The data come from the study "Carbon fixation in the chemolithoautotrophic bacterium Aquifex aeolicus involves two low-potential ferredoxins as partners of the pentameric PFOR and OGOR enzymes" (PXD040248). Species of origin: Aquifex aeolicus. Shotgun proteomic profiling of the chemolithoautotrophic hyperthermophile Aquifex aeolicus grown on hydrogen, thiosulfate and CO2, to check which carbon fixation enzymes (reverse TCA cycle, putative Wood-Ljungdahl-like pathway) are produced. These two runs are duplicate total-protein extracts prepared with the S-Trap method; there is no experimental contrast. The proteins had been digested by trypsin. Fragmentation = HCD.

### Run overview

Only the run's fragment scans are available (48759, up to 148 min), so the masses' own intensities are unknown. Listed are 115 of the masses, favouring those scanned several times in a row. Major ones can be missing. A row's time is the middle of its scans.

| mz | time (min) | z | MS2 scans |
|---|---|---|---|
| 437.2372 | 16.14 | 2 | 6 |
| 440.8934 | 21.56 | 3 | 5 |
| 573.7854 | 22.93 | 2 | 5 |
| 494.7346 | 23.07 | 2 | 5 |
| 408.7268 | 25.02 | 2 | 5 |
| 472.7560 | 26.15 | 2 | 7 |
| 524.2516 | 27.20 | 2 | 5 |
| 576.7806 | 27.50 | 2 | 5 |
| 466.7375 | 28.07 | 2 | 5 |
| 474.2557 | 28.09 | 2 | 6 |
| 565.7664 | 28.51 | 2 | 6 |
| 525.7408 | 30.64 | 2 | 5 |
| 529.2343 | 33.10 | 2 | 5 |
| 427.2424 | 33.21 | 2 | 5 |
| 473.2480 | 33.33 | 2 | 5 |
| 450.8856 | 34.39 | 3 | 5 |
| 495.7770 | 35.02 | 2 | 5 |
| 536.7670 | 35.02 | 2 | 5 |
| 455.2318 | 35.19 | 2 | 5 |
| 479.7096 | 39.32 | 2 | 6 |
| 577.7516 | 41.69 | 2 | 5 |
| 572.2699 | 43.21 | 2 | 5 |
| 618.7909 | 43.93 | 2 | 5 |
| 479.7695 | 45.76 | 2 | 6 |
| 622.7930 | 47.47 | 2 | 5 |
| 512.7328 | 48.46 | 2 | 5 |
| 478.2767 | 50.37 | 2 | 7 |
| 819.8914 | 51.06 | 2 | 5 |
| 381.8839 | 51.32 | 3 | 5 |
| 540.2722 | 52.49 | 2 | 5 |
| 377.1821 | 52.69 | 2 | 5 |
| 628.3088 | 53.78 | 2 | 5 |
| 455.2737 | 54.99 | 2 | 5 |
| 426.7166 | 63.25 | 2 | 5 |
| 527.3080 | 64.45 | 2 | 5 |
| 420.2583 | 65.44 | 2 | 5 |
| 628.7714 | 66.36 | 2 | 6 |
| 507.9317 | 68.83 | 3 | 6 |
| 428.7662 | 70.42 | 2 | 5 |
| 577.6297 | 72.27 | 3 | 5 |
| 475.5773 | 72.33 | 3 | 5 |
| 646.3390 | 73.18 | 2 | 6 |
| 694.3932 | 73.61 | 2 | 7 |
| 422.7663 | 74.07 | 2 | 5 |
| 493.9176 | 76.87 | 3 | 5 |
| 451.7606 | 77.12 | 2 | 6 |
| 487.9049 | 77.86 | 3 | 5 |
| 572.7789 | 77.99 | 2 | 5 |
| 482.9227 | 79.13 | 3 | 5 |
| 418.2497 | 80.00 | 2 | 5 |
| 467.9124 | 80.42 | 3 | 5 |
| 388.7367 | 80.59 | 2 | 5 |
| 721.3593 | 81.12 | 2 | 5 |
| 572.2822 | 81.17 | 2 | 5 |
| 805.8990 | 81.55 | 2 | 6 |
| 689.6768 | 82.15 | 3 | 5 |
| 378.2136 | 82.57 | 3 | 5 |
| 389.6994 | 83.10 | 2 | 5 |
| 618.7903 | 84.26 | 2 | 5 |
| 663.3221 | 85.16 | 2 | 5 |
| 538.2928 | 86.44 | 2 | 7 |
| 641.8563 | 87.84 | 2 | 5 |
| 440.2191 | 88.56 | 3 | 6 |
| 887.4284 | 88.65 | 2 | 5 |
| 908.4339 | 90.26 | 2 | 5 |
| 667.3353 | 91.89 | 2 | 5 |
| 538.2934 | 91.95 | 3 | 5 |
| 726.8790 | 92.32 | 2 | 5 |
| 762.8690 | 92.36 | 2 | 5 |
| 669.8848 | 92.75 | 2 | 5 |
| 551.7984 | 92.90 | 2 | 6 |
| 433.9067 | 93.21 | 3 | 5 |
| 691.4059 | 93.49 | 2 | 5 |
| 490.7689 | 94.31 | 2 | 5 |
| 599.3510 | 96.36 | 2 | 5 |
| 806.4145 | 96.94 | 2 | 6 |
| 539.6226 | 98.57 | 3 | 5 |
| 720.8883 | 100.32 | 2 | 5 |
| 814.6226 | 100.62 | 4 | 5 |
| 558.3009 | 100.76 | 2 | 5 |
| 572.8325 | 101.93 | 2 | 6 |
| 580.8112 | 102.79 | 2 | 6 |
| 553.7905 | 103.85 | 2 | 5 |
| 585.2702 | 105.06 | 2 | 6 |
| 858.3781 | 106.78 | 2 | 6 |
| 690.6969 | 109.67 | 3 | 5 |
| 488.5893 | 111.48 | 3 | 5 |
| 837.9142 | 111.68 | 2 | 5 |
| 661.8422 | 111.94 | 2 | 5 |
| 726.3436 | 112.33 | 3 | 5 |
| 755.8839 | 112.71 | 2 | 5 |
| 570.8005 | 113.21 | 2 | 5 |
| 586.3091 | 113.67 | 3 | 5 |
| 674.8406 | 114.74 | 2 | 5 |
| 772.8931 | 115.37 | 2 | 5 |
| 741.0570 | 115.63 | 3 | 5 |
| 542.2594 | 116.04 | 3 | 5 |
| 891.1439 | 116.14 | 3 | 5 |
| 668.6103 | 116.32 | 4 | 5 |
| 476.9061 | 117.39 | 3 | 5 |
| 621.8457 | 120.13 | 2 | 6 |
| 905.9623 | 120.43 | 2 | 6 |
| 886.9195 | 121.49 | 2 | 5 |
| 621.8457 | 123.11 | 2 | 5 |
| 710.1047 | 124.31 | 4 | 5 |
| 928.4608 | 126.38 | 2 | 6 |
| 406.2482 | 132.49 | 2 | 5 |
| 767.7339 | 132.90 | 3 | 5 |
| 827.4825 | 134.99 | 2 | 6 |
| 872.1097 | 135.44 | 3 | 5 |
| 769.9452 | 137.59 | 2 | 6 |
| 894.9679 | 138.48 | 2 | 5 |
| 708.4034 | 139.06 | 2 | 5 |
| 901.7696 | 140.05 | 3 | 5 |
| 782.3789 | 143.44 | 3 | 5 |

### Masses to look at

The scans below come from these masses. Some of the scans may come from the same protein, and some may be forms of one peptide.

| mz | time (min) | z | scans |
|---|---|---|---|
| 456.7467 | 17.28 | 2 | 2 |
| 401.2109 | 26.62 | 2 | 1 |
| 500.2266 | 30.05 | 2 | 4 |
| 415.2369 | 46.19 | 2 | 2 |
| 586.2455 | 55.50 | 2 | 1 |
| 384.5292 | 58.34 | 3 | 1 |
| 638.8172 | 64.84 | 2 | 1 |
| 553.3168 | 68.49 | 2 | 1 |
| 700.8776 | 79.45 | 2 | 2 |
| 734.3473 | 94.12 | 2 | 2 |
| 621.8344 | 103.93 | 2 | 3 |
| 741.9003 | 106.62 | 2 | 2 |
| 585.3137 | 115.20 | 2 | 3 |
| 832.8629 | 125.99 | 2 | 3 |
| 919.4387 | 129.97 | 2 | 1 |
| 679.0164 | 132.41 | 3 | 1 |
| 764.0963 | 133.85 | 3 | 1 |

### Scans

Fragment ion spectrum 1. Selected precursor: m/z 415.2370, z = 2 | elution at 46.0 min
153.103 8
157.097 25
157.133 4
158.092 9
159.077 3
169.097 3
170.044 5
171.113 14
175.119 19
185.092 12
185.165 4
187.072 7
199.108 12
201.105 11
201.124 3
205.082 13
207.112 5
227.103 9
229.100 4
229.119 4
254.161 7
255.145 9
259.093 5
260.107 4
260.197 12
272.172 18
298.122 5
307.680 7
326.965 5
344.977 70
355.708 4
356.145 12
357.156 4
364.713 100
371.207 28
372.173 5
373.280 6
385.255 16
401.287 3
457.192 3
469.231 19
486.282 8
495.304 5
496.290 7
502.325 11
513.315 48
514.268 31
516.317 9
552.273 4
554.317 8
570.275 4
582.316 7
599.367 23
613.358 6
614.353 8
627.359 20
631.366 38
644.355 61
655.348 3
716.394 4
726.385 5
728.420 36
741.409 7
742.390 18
Peptide call: TPEELLK, high
Ion assignments: y(2) 260.197 | y(3) 373.280 | y(4) 502.325 | y(5) 631.366 | y(6) 728.420 | y(6)++ 364.713 | b(2) 199.108 | b(4) 457.192 | b(5) 570.275 | y(5)-H2O 613.358 | y(6)-H2O++ 355.708 | a(2) 171.113 | internal PEE 356.145 | internal EEL 372.173 | internal PEEL 469.231 | internal PEELL 582.316
Another precursor seems to contribute: SPMQIPR/2 at m/z 414.72, with y(1) 175.119 | b(2) 185.092 | y(2) 272.172 | y(3) 385.255 | y(4) 513.315 | y(5) 644.355 | y(6) 741.409

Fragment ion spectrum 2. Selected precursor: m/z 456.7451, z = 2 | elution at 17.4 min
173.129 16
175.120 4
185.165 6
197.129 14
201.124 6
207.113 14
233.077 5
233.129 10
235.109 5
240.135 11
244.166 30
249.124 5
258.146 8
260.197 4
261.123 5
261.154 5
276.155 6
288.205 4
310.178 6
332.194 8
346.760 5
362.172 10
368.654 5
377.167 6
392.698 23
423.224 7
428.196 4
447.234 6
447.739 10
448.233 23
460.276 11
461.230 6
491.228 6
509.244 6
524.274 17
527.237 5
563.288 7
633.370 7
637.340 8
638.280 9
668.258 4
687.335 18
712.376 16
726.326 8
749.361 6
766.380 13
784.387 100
Peptide call: KPYTFEK, high
Ion assignments: y(2) 276.155 | y(3) 423.224 | y(4) 524.274 | y(5) 687.335 | y(6) 784.387 | y(6)++ 392.698 | b(5) 637.340 | b(6) 766.380 | y(2)-H2O 258.146 | parent-H2O++ 447.739 | parent-NH3++ 448.233 | internal PY-CO 233.129 | internal TF 249.124 | internal PY 261.123 | internal PYT 362.172 | internal PYTF 509.244 | internal PYTFE 638.280

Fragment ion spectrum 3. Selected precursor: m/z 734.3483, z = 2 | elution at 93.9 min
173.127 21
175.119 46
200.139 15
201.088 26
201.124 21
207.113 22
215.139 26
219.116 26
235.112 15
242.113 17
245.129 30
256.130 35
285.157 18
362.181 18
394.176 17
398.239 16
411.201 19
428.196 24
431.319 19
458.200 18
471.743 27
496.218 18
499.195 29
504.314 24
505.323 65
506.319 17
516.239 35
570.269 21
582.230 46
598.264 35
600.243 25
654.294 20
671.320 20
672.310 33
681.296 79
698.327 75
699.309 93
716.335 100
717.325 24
Peptide call: no reliable match

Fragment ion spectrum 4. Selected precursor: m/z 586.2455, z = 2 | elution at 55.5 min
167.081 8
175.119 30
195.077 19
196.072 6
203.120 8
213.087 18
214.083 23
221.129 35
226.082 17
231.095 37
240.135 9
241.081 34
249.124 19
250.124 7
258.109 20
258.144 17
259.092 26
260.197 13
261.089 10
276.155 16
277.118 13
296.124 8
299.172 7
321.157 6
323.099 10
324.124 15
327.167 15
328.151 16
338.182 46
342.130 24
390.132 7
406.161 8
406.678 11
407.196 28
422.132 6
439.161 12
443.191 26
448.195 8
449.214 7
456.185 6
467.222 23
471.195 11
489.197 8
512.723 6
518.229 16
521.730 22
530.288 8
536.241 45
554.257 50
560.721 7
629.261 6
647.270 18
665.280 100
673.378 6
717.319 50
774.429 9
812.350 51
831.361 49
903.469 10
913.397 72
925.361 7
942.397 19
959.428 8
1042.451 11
Peptide call: EETFEEMEK, high
Ion assignments: y(2) 276.155 | y(3) 407.196 | y(4) 536.241 | y(5) 665.280 | y(6) 812.350 | y(6)++ 406.678 | y(7) 913.397 | y(8) 1042.451 | y(8)++ 521.730 | b(2) 259.092 | y(2)-H2O 258.144 | y(4)-H2O 518.229 | y(5)-H2O 647.270 | y(7)-H2O++ 448.195 | y(8)-H2O++ 512.723 | b(2)-H2O 241.081 | b(3)-H2O 342.130 | b(4)-H2O 489.197 | a(2) 231.095 | internal TF-CO 221.129 | internal TF 249.124 | internal EM 261.089 | internal FE 277.118 | internal EEM 390.132 | internal FEE 406.161

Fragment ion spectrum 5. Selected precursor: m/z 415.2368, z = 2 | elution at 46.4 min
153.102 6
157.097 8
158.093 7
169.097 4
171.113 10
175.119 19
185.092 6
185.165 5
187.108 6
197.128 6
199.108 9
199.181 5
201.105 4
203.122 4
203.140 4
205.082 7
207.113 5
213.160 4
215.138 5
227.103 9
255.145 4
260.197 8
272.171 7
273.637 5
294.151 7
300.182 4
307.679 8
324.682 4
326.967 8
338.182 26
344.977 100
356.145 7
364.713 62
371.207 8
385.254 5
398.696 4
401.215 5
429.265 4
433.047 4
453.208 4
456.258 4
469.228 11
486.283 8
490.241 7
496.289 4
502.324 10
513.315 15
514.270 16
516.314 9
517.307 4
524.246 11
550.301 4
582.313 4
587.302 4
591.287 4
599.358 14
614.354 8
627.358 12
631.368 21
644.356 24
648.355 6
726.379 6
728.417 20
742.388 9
Same precursor as scan 1 and at about the same time. Shared peaks include that scan's b(2), y(2), y(4), y(5), y(6) and y(6)++.
Peptide call: TPEELLK, fairly high
Ion assignments: y(2) 260.197 | y(4) 502.324 | y(5) 631.368 | y(6) 728.417 | y(6)++ 364.713 | b(2) 199.108 | a(2) 171.113 | internal PEE 356.145 | internal PEEL 469.228 | internal PEELL 582.313

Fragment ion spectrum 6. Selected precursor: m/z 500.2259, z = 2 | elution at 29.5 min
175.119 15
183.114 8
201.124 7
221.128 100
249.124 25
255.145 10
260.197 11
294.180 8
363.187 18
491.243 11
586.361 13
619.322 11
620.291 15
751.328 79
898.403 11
Peptide call: TFMEQTDK, high
Ion assignments: y(3) 363.187 | y(4) 491.243 | y(5) 620.291 | y(6) 751.328 | y(7) 898.403 | b(2) 249.124 | a(2) 221.128

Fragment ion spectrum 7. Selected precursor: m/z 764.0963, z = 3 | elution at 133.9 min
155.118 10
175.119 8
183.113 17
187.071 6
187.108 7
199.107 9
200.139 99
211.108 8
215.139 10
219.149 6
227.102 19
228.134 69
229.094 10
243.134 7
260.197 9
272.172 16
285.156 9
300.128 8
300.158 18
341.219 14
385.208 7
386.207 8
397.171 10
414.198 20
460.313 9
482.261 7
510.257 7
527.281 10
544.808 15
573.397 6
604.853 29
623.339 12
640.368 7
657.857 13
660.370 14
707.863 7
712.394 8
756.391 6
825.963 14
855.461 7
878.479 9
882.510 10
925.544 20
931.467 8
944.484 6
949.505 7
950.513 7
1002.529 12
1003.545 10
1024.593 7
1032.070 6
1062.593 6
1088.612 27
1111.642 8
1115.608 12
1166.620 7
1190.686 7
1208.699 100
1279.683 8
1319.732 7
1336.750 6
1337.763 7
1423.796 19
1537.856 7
Peptide call: unknown

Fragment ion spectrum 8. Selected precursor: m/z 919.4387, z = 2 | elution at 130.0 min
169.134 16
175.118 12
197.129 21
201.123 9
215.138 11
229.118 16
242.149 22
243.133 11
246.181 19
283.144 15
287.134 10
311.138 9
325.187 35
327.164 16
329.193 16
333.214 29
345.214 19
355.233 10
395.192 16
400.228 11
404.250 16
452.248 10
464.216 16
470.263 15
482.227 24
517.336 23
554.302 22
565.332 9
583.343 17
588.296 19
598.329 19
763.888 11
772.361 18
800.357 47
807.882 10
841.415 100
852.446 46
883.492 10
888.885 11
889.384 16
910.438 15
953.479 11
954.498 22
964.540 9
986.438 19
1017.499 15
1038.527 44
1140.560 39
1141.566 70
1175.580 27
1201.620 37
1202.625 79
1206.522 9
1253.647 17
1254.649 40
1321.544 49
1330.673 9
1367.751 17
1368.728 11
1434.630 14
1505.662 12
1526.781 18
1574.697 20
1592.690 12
Peptide call: (-17.03)-QISTSYHWGYDLASVK, high
Ion assignments: y(2) 246.181 | y(3) 333.214 | y(4) 404.250 | y(5) 517.336 | y(8) 852.446 | y(9) 1038.527 | y(10) 1175.580 | y(10)++ 588.296 | b(7) 800.357 | b(8) 986.438 | b(10) 1206.522 | b(11) 1321.544 | b(12) 1434.630 | b(13) 1505.662 | b(14) 1592.690 | b(4)-H2O 395.192 | b(5)-H2O 482.227 | b(14)-H2O 1574.697 | a(2) 197.129 | a(7) 772.361 | parent-H2O++ 910.438
Another precursor seems to contribute: EVLQLLGELPPQESQR/2 at m/z 918.50, with y(1) 175.118 | b(2) 229.118 | b(4) 470.263 | b(5) 583.343 | y(7) 841.415 | y(8) 954.498 | y(10) 1140.560 | y(11) 1253.647

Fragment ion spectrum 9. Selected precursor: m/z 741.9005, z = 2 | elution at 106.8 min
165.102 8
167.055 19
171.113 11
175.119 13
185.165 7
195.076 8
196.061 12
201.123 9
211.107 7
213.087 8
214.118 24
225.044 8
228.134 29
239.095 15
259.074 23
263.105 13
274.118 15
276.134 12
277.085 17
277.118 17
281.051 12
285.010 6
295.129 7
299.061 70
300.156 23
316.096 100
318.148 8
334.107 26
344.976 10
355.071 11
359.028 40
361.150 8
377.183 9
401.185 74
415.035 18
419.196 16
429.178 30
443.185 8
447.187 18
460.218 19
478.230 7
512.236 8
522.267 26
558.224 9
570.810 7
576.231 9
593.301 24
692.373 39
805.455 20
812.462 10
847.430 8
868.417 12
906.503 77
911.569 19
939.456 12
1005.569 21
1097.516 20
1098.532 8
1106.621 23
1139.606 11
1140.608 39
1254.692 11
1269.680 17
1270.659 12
Peptide call: VNYTVTIVAPSYR, high
Ion assignments: y(1) 175.119 | y(4) 522.267 | y(5) 593.301 | y(6) 692.373 | y(7) 805.455 | y(8) 906.503 | y(9) 1005.569 | y(10) 1106.621 | y(11) 1269.680 | b(2) 214.118 | b(3) 377.183 | b(4) 478.230 | b(4)-H2O 460.218

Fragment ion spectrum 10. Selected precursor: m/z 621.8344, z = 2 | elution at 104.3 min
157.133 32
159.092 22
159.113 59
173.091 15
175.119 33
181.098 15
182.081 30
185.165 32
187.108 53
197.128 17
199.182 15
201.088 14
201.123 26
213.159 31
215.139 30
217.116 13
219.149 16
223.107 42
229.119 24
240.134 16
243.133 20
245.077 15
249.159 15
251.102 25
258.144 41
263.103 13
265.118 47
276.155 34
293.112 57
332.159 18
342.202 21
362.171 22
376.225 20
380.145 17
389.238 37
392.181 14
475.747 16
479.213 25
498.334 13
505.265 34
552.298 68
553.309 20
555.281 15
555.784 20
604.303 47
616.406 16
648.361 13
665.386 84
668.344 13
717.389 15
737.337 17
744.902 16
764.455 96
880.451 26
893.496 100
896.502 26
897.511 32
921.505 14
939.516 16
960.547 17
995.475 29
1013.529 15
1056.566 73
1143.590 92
Peptide call: VSYEVLYIEK, high
Ion assignments: y(2) 276.155 | y(3) 389.238 | y(4) 552.298 | y(5) 665.386 | y(6) 764.455 | y(7) 893.496 | y(8) 1056.566 | y(9) 1143.590 | b(2) 187.108 | b(4) 479.213 | y(2)-H2O 258.144 | y(5)-NH3 648.361 | b(3)-H2O 332.159 | a(2) 159.113 | internal VL-CO 185.165 | internal EV-CO 201.123 | internal VL 213.159 | internal IE-CO 215.139 | internal SY-CO 223.107 | internal EV 229.119 | internal IE 243.133 | internal SY 251.102 | internal YE-CO 265.118 | internal YE 293.112 | internal EVL 342.202 | internal VLY 376.225 | internal SYE 380.145 | internal YEV 392.181 | internal YEVL 505.265

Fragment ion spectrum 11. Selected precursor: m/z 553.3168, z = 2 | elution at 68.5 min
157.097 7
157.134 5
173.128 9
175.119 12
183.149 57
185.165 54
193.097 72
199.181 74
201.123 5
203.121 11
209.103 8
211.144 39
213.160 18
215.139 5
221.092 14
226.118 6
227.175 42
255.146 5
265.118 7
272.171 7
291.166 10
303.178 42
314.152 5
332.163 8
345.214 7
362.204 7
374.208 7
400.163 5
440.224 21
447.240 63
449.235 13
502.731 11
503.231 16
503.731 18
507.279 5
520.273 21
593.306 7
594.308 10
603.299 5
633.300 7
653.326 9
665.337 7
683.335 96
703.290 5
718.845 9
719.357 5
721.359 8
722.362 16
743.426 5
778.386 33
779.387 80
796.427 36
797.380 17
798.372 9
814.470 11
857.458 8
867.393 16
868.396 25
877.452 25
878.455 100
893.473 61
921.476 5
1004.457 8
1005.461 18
Peptide call: VLPLYASASGK, high
Ion assignments: y(3) 291.166 | y(4) 362.204 | y(5) 449.235 | y(6) 520.273 | y(7) 683.335 | y(8) 796.427 | y(9) 893.473 | y(9)++ 447.240 | b(2) 213.160 | y(8)-NH3 779.387 | a(2) 185.165 | internal PLY 374.208
Another precursor seems to contribute: LIVGGASAYPR/2 at m/z 552.31, with y(1) 175.119 | b(2) 227.175 | y(2) 272.171 | y(5) 593.306 | y(7) 721.359 | y(8) 778.386 | y(9) 877.452

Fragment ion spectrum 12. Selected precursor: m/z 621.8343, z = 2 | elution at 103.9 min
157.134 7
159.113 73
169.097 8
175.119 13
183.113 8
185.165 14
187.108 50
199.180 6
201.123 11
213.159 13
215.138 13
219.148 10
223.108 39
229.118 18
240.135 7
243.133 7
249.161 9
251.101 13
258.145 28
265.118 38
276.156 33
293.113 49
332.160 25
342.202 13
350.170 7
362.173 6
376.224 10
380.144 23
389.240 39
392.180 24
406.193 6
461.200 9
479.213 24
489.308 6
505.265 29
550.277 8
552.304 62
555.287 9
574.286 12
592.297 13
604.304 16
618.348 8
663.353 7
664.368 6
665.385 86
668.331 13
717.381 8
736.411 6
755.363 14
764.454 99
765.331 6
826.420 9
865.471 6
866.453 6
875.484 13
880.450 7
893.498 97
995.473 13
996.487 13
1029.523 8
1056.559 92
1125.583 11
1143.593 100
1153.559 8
Same precursor as scan 10 and at about the same time. Recurring here: scan 10's y(2), y(3), y(4), y(5), y(6), y(7), y(8) and y(9).
Peptide call: VSYEVLYIEK, high
Ion assignments: y(2) 276.156 | y(3) 389.240 | y(4) 552.304 | y(5) 665.385 | y(6) 764.454 | y(7) 893.498 | y(8) 1056.559 | y(9) 1143.593 | b(2) 187.108 | b(3) 350.170 | b(4) 479.213 | y(2)-H2O 258.145 | y(7)-H2O 875.484 | y(9)-H2O 1125.583 | b(2)-H2O 169.097 | b(3)-H2O 332.160 | b(4)-H2O 461.200 | a(2) 159.113 | internal VL-CO 185.165 | internal EV-CO 201.123 | internal VL 213.159 | internal IE-CO 215.138 | internal SY-CO 223.108 | internal EV 229.118 | internal IE 243.133 | internal SY 251.101 | internal YE-CO 265.118 | internal YE 293.113 | internal EVL 342.202 | internal VLY 376.224 | internal SYE 380.144 | internal YEV 392.180 | internal VLYI 489.308 | internal YEVL 505.265

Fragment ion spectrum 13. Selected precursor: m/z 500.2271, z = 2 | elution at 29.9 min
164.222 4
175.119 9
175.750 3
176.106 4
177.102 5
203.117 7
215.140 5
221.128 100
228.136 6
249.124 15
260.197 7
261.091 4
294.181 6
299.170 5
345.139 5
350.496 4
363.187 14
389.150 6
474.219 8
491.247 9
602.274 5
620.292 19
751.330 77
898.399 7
The same precursor as scan 6 and at about the same time. The peaks in common include that scan's b(2), y(3), y(4), y(5), y(6) and y(7).
Peptide call: TFMEQTDK, high
Ion assignments: y(3) 363.187 | y(4) 491.247 | y(5) 620.292 | y(6) 751.330 | y(7) 898.399 | b(2) 249.124 | y(4)-NH3 474.219 | y(5)-H2O 602.274 | a(2) 221.128 | internal ME 261.091 | internal QTD 345.139 | internal MEQ 389.150

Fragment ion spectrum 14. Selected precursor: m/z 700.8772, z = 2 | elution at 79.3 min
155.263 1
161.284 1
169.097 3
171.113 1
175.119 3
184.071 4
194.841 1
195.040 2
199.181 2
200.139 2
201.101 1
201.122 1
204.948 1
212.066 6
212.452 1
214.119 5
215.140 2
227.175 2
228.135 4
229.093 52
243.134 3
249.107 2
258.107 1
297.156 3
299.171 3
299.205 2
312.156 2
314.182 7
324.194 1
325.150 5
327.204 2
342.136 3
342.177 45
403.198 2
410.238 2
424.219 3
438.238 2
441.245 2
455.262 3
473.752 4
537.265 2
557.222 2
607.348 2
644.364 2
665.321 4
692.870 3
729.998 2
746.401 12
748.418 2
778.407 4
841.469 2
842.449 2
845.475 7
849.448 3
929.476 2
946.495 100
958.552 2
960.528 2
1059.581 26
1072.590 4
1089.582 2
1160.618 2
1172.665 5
Peptide call: NNILPAIQSSTSR, high
Ion assignments: y(1) 175.119 | y(5) 537.265 | y(6) 665.321 | y(7) 778.407 | y(8) 849.448 | y(9) 946.495 | y(9)++ 473.752 | y(10) 1059.581 | y(11) 1172.665 | b(2) 229.093 | b(3) 342.177 | b(4) 455.262 | y(9)-NH3 929.476 | b(2)-NH3 212.066 | b(3)-NH3 325.150 | b(4)-NH3 438.238 | a(2) 201.101 | a(3) 314.182 | internal PA 169.097 | internal IL-CO 199.181 | internal NI-CO 200.139 | internal IL 227.175 | internal NI 228.135 | internal PAIQ 410.238

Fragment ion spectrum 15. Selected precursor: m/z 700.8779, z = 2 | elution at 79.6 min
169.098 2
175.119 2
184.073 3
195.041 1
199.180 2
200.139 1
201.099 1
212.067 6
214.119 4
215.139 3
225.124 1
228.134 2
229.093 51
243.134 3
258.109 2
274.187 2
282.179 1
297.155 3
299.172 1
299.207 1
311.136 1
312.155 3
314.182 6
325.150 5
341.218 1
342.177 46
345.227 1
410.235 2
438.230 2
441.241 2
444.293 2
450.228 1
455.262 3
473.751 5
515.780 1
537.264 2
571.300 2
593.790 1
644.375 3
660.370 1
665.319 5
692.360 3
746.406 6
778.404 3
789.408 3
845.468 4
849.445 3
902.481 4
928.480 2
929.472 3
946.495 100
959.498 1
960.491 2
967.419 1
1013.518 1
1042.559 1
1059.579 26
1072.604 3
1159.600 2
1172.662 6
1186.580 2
The same precursor as scan 14 and at about the same time. Shared peaks include that scan's y(5), y(6), y(7), y(8), y(9), y(9)++, y(10) and y(11).
Peptide call: NNILPAIQSSTSR, high
Ion assignments: y(1) 175.119 | y(4) 450.228 | y(5) 537.264 | y(6) 665.319 | y(7) 778.404 | y(8) 849.445 | y(9) 946.495 | y(9)++ 473.751 | y(10) 1059.579 | y(11) 1172.662 | b(2) 229.093 | b(3) 342.177 | b(4) 455.262 | y(9)-H2O 928.480 | y(9)-NH3 929.472 | y(10)-NH3 1042.559 | b(2)-NH3 212.067 | b(3)-NH3 325.150 | b(4)-NH3 438.230 | a(2) 201.099 | a(3) 314.182 | parent-NH3++ 692.360 | internal PA 169.098 | internal NI-CO 200.139 | internal NI 228.134 | internal LPA 282.179 | internal NIL 341.218

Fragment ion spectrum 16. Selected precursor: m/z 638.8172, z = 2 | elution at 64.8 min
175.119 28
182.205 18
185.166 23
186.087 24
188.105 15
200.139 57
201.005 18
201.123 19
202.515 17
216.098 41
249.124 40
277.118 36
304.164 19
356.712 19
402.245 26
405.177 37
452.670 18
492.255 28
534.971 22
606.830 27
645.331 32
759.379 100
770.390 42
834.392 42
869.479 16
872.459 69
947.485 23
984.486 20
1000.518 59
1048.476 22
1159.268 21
Peptide call: FEQINNELNR, high
Ion assignments: y(1) 175.119 | y(3) 402.245 | y(5) 645.331 | y(6) 759.379 | y(7) 872.459 | y(8) 1000.518 | b(2) 277.118 | b(3) 405.177 | a(2) 249.124

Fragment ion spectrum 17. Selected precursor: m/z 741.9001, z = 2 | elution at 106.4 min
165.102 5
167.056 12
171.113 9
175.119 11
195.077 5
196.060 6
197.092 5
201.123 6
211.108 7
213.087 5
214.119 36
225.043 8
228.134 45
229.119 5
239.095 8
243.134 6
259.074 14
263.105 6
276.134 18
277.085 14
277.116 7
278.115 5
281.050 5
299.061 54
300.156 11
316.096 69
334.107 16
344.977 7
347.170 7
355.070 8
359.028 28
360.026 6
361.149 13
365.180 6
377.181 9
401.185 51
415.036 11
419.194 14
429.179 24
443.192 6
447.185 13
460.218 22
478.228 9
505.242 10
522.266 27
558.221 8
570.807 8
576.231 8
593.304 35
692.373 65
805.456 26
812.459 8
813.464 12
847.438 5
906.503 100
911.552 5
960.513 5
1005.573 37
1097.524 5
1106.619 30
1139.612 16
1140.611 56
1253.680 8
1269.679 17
Same precursor as scan 9 and at about the same time. Recurring here: scan 9's y(4), y(5), y(6), y(7), y(8), y(9), y(10) and y(11).
Peptide call: VNYTVTIVAPSYR, high
Ion assignments: y(1) 175.119 | y(4) 522.266 | y(5) 593.304 | y(6) 692.373 | y(7) 805.456 | y(8) 906.503 | y(9) 1005.573 | y(10) 1106.619 | y(11) 1269.679 | b(2) 214.119 | b(3) 377.181 | b(4) 478.228 | y(4)-NH3 505.242 | b(2)-NH3 197.092 | b(4)-H2O 460.218 | internal APSY 419.194

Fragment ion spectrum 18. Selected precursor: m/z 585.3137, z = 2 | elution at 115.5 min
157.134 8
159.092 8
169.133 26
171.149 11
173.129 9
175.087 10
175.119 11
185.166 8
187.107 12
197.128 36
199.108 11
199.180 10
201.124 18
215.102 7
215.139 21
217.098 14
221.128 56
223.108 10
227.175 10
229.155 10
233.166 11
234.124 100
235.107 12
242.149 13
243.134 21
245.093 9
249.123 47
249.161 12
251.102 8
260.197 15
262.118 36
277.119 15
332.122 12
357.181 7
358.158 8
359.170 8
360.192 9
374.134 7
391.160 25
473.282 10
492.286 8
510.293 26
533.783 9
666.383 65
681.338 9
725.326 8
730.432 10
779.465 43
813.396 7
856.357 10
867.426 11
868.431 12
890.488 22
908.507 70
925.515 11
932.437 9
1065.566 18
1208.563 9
Peptide call: NFELGVSYLK, high
Ion assignments: y(2) 260.197 | y(4) 510.293 | y(6) 666.383 | y(7) 779.465 | y(8) 908.507 | b(2) 262.118 | b(3) 391.160 | y(4)-H2O 492.286 | b(2)-NH3 245.093 | b(3)-NH3 374.134 | a(2) 234.124 | internal VS 187.107 | internal EL-CO 215.139 | internal SY-CO 223.108 | internal EL 243.134 | internal FE-CO 249.123 | internal SY 251.102 | internal FE 277.119

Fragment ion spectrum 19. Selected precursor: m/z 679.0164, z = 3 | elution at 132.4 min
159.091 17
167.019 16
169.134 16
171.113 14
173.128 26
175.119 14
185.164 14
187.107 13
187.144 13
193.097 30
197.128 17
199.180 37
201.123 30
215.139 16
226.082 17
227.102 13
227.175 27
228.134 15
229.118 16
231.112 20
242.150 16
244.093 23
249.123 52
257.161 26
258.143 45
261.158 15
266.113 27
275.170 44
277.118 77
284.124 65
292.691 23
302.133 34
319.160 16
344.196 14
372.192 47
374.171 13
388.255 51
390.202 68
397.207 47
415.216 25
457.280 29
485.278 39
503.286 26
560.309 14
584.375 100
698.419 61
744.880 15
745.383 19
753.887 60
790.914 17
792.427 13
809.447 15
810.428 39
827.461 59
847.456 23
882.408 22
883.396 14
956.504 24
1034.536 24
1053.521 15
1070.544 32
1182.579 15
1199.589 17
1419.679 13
Peptide call: no confident match

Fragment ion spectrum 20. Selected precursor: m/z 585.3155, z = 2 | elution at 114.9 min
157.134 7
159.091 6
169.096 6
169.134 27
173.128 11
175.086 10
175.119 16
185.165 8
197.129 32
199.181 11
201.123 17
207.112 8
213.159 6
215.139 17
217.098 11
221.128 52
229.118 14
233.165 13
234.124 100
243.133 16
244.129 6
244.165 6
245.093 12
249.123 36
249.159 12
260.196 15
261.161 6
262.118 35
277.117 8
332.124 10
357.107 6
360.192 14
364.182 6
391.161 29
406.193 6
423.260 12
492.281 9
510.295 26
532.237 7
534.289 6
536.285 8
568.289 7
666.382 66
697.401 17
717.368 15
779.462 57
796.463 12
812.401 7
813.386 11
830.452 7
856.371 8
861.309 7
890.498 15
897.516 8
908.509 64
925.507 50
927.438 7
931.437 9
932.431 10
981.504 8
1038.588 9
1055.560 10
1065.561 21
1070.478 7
The same precursor as scan 18. Recurring here: scan 18's b(2), b(3), y(2), y(4), y(6), y(7) and y(8).
Peptide call: NFELGVSYLK, high
Ion assignments: y(2) 260.196 | y(3) 423.260 | y(4) 510.295 | y(6) 666.382 | y(7) 779.462 | y(8) 908.509 | b(2) 262.118 | b(3) 391.161 | y(4)-H2O 492.281 | y(8)-H2O 890.498 | b(2)-NH3 245.093 | a(2) 234.124 | internal EL-CO 215.139 | internal EL 243.133 | internal GVS 244.129 | internal FE-CO 249.123 | internal FE 277.117

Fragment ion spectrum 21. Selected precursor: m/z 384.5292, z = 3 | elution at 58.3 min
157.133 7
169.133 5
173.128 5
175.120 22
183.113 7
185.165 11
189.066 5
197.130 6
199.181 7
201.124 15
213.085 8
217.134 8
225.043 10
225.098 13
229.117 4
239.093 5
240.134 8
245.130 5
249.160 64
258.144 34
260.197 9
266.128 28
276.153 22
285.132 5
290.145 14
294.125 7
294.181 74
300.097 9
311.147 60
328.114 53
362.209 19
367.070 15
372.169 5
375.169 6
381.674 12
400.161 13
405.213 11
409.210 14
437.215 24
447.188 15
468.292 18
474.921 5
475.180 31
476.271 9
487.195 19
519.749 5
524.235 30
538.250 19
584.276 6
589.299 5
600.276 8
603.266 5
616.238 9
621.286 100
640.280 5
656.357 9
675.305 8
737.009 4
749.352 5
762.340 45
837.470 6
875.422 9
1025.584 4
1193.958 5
Peptide call: IYLSHFDEK, high
Ion assignments: y(2) 276.153 | y(4) 538.250 | y(5) 675.305 | y(6) 762.340 | y(6)++ 381.674 | y(7) 875.422 | y(8)++ 519.749 | y(2)-H2O 258.144 | a(2) 249.160 | internal HFD 400.161 | internal SHFD 487.195

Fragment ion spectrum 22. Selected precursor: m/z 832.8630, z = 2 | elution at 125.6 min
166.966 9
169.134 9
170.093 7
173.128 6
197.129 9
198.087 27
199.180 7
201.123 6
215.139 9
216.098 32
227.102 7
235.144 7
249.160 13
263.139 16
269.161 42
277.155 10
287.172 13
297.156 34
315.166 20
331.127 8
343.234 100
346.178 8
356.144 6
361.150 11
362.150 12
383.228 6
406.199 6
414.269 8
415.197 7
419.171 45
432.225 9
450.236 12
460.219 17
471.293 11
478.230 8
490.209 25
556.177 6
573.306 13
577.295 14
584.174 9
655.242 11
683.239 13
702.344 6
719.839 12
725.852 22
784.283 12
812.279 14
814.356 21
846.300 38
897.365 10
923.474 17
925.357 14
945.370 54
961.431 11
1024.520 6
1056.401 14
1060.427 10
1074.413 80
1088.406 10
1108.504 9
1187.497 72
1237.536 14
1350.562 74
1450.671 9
Peptide call: no peptide assigned

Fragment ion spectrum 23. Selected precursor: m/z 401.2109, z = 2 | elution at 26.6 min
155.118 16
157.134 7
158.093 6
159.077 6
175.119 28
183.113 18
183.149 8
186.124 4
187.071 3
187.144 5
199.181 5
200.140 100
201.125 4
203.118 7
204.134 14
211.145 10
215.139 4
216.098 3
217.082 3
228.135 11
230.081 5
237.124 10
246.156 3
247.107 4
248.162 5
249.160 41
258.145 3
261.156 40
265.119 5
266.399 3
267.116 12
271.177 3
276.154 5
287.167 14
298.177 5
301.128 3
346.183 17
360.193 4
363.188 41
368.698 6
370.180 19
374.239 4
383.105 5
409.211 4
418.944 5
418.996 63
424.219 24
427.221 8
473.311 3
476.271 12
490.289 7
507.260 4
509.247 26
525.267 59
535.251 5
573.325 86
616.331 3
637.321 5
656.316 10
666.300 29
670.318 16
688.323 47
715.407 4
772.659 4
Peptide call: IYTYGGK, high
Ion assignments: y(2) 204.134 | y(3) 261.156 | y(4) 424.219 | y(5) 525.267 | y(2)-H2O 186.124 | y(5)-H2O 507.260 | y(6)-H2O 670.318 | b(3)-H2O 360.193 | a(2) 249.160

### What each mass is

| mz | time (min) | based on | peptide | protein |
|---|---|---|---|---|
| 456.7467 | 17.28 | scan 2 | KPYTFEK | iclR |
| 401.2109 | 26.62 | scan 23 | IYTYGGK | M23ase beta-sheet core domain-containing protein (O67629) |
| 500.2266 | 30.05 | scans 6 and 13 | TFMEQTDK | aq_1900 |
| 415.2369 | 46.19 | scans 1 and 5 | TPEELLK | iclR |
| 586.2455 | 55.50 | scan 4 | EETFEEMEK | aq_1900 (or a close relative) |
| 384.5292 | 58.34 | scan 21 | IYLSHFDEK | iclR |
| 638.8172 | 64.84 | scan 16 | FEQINNELNR | aq_1900 |
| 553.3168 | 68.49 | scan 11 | VLPLYASASGK | iclR |
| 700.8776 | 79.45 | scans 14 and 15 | NNILPAIQSSTSR | M23ase beta-sheet core domain-containing protein (O67629) |
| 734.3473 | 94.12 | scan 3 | unlabelled | - |
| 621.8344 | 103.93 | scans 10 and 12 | VSYEVLYIEK | iclR |
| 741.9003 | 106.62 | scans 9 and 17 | VNYTVTIVAPSYR | iclR |
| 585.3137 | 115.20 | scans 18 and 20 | NFELGVSYLK | iclR |
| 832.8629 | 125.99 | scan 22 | unlabelled | - |
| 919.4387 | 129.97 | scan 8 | (-17.03)-QISTSYHWGYDLASVK | M23ase beta-sheet core domain-containing protein (O67629) |
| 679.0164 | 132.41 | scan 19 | unlabelled | - |
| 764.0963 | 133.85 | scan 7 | unlabelled | - |

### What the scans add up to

- Scans 1, 2, 5, 9, 10, 11, 12, 17, 18, 20 and 21: 7 peptides of Transcriptional regulator (IclR family) (iclR, O66964). These scans cover residues 27-33, 73-82, 111-120, 136-155, 175-181 and 216-228 of its 257 residues.
- Scans 4, 6, 13 and 16: 3 peptides of Uncharacterized protein aq_1900 (aq_1900, O67738). These scans cover residues 40-47, 81-90 and 126-134 of its 168 residues. 1 of the peptides could also come from a close relative.
- Scans 8, 14, 15 and 23: 3 peptides of M23ase beta-sheet core domain-containing protein (aq_1743, O67629). These scans cover residues 296-318 and 413-425 of its 425 residues.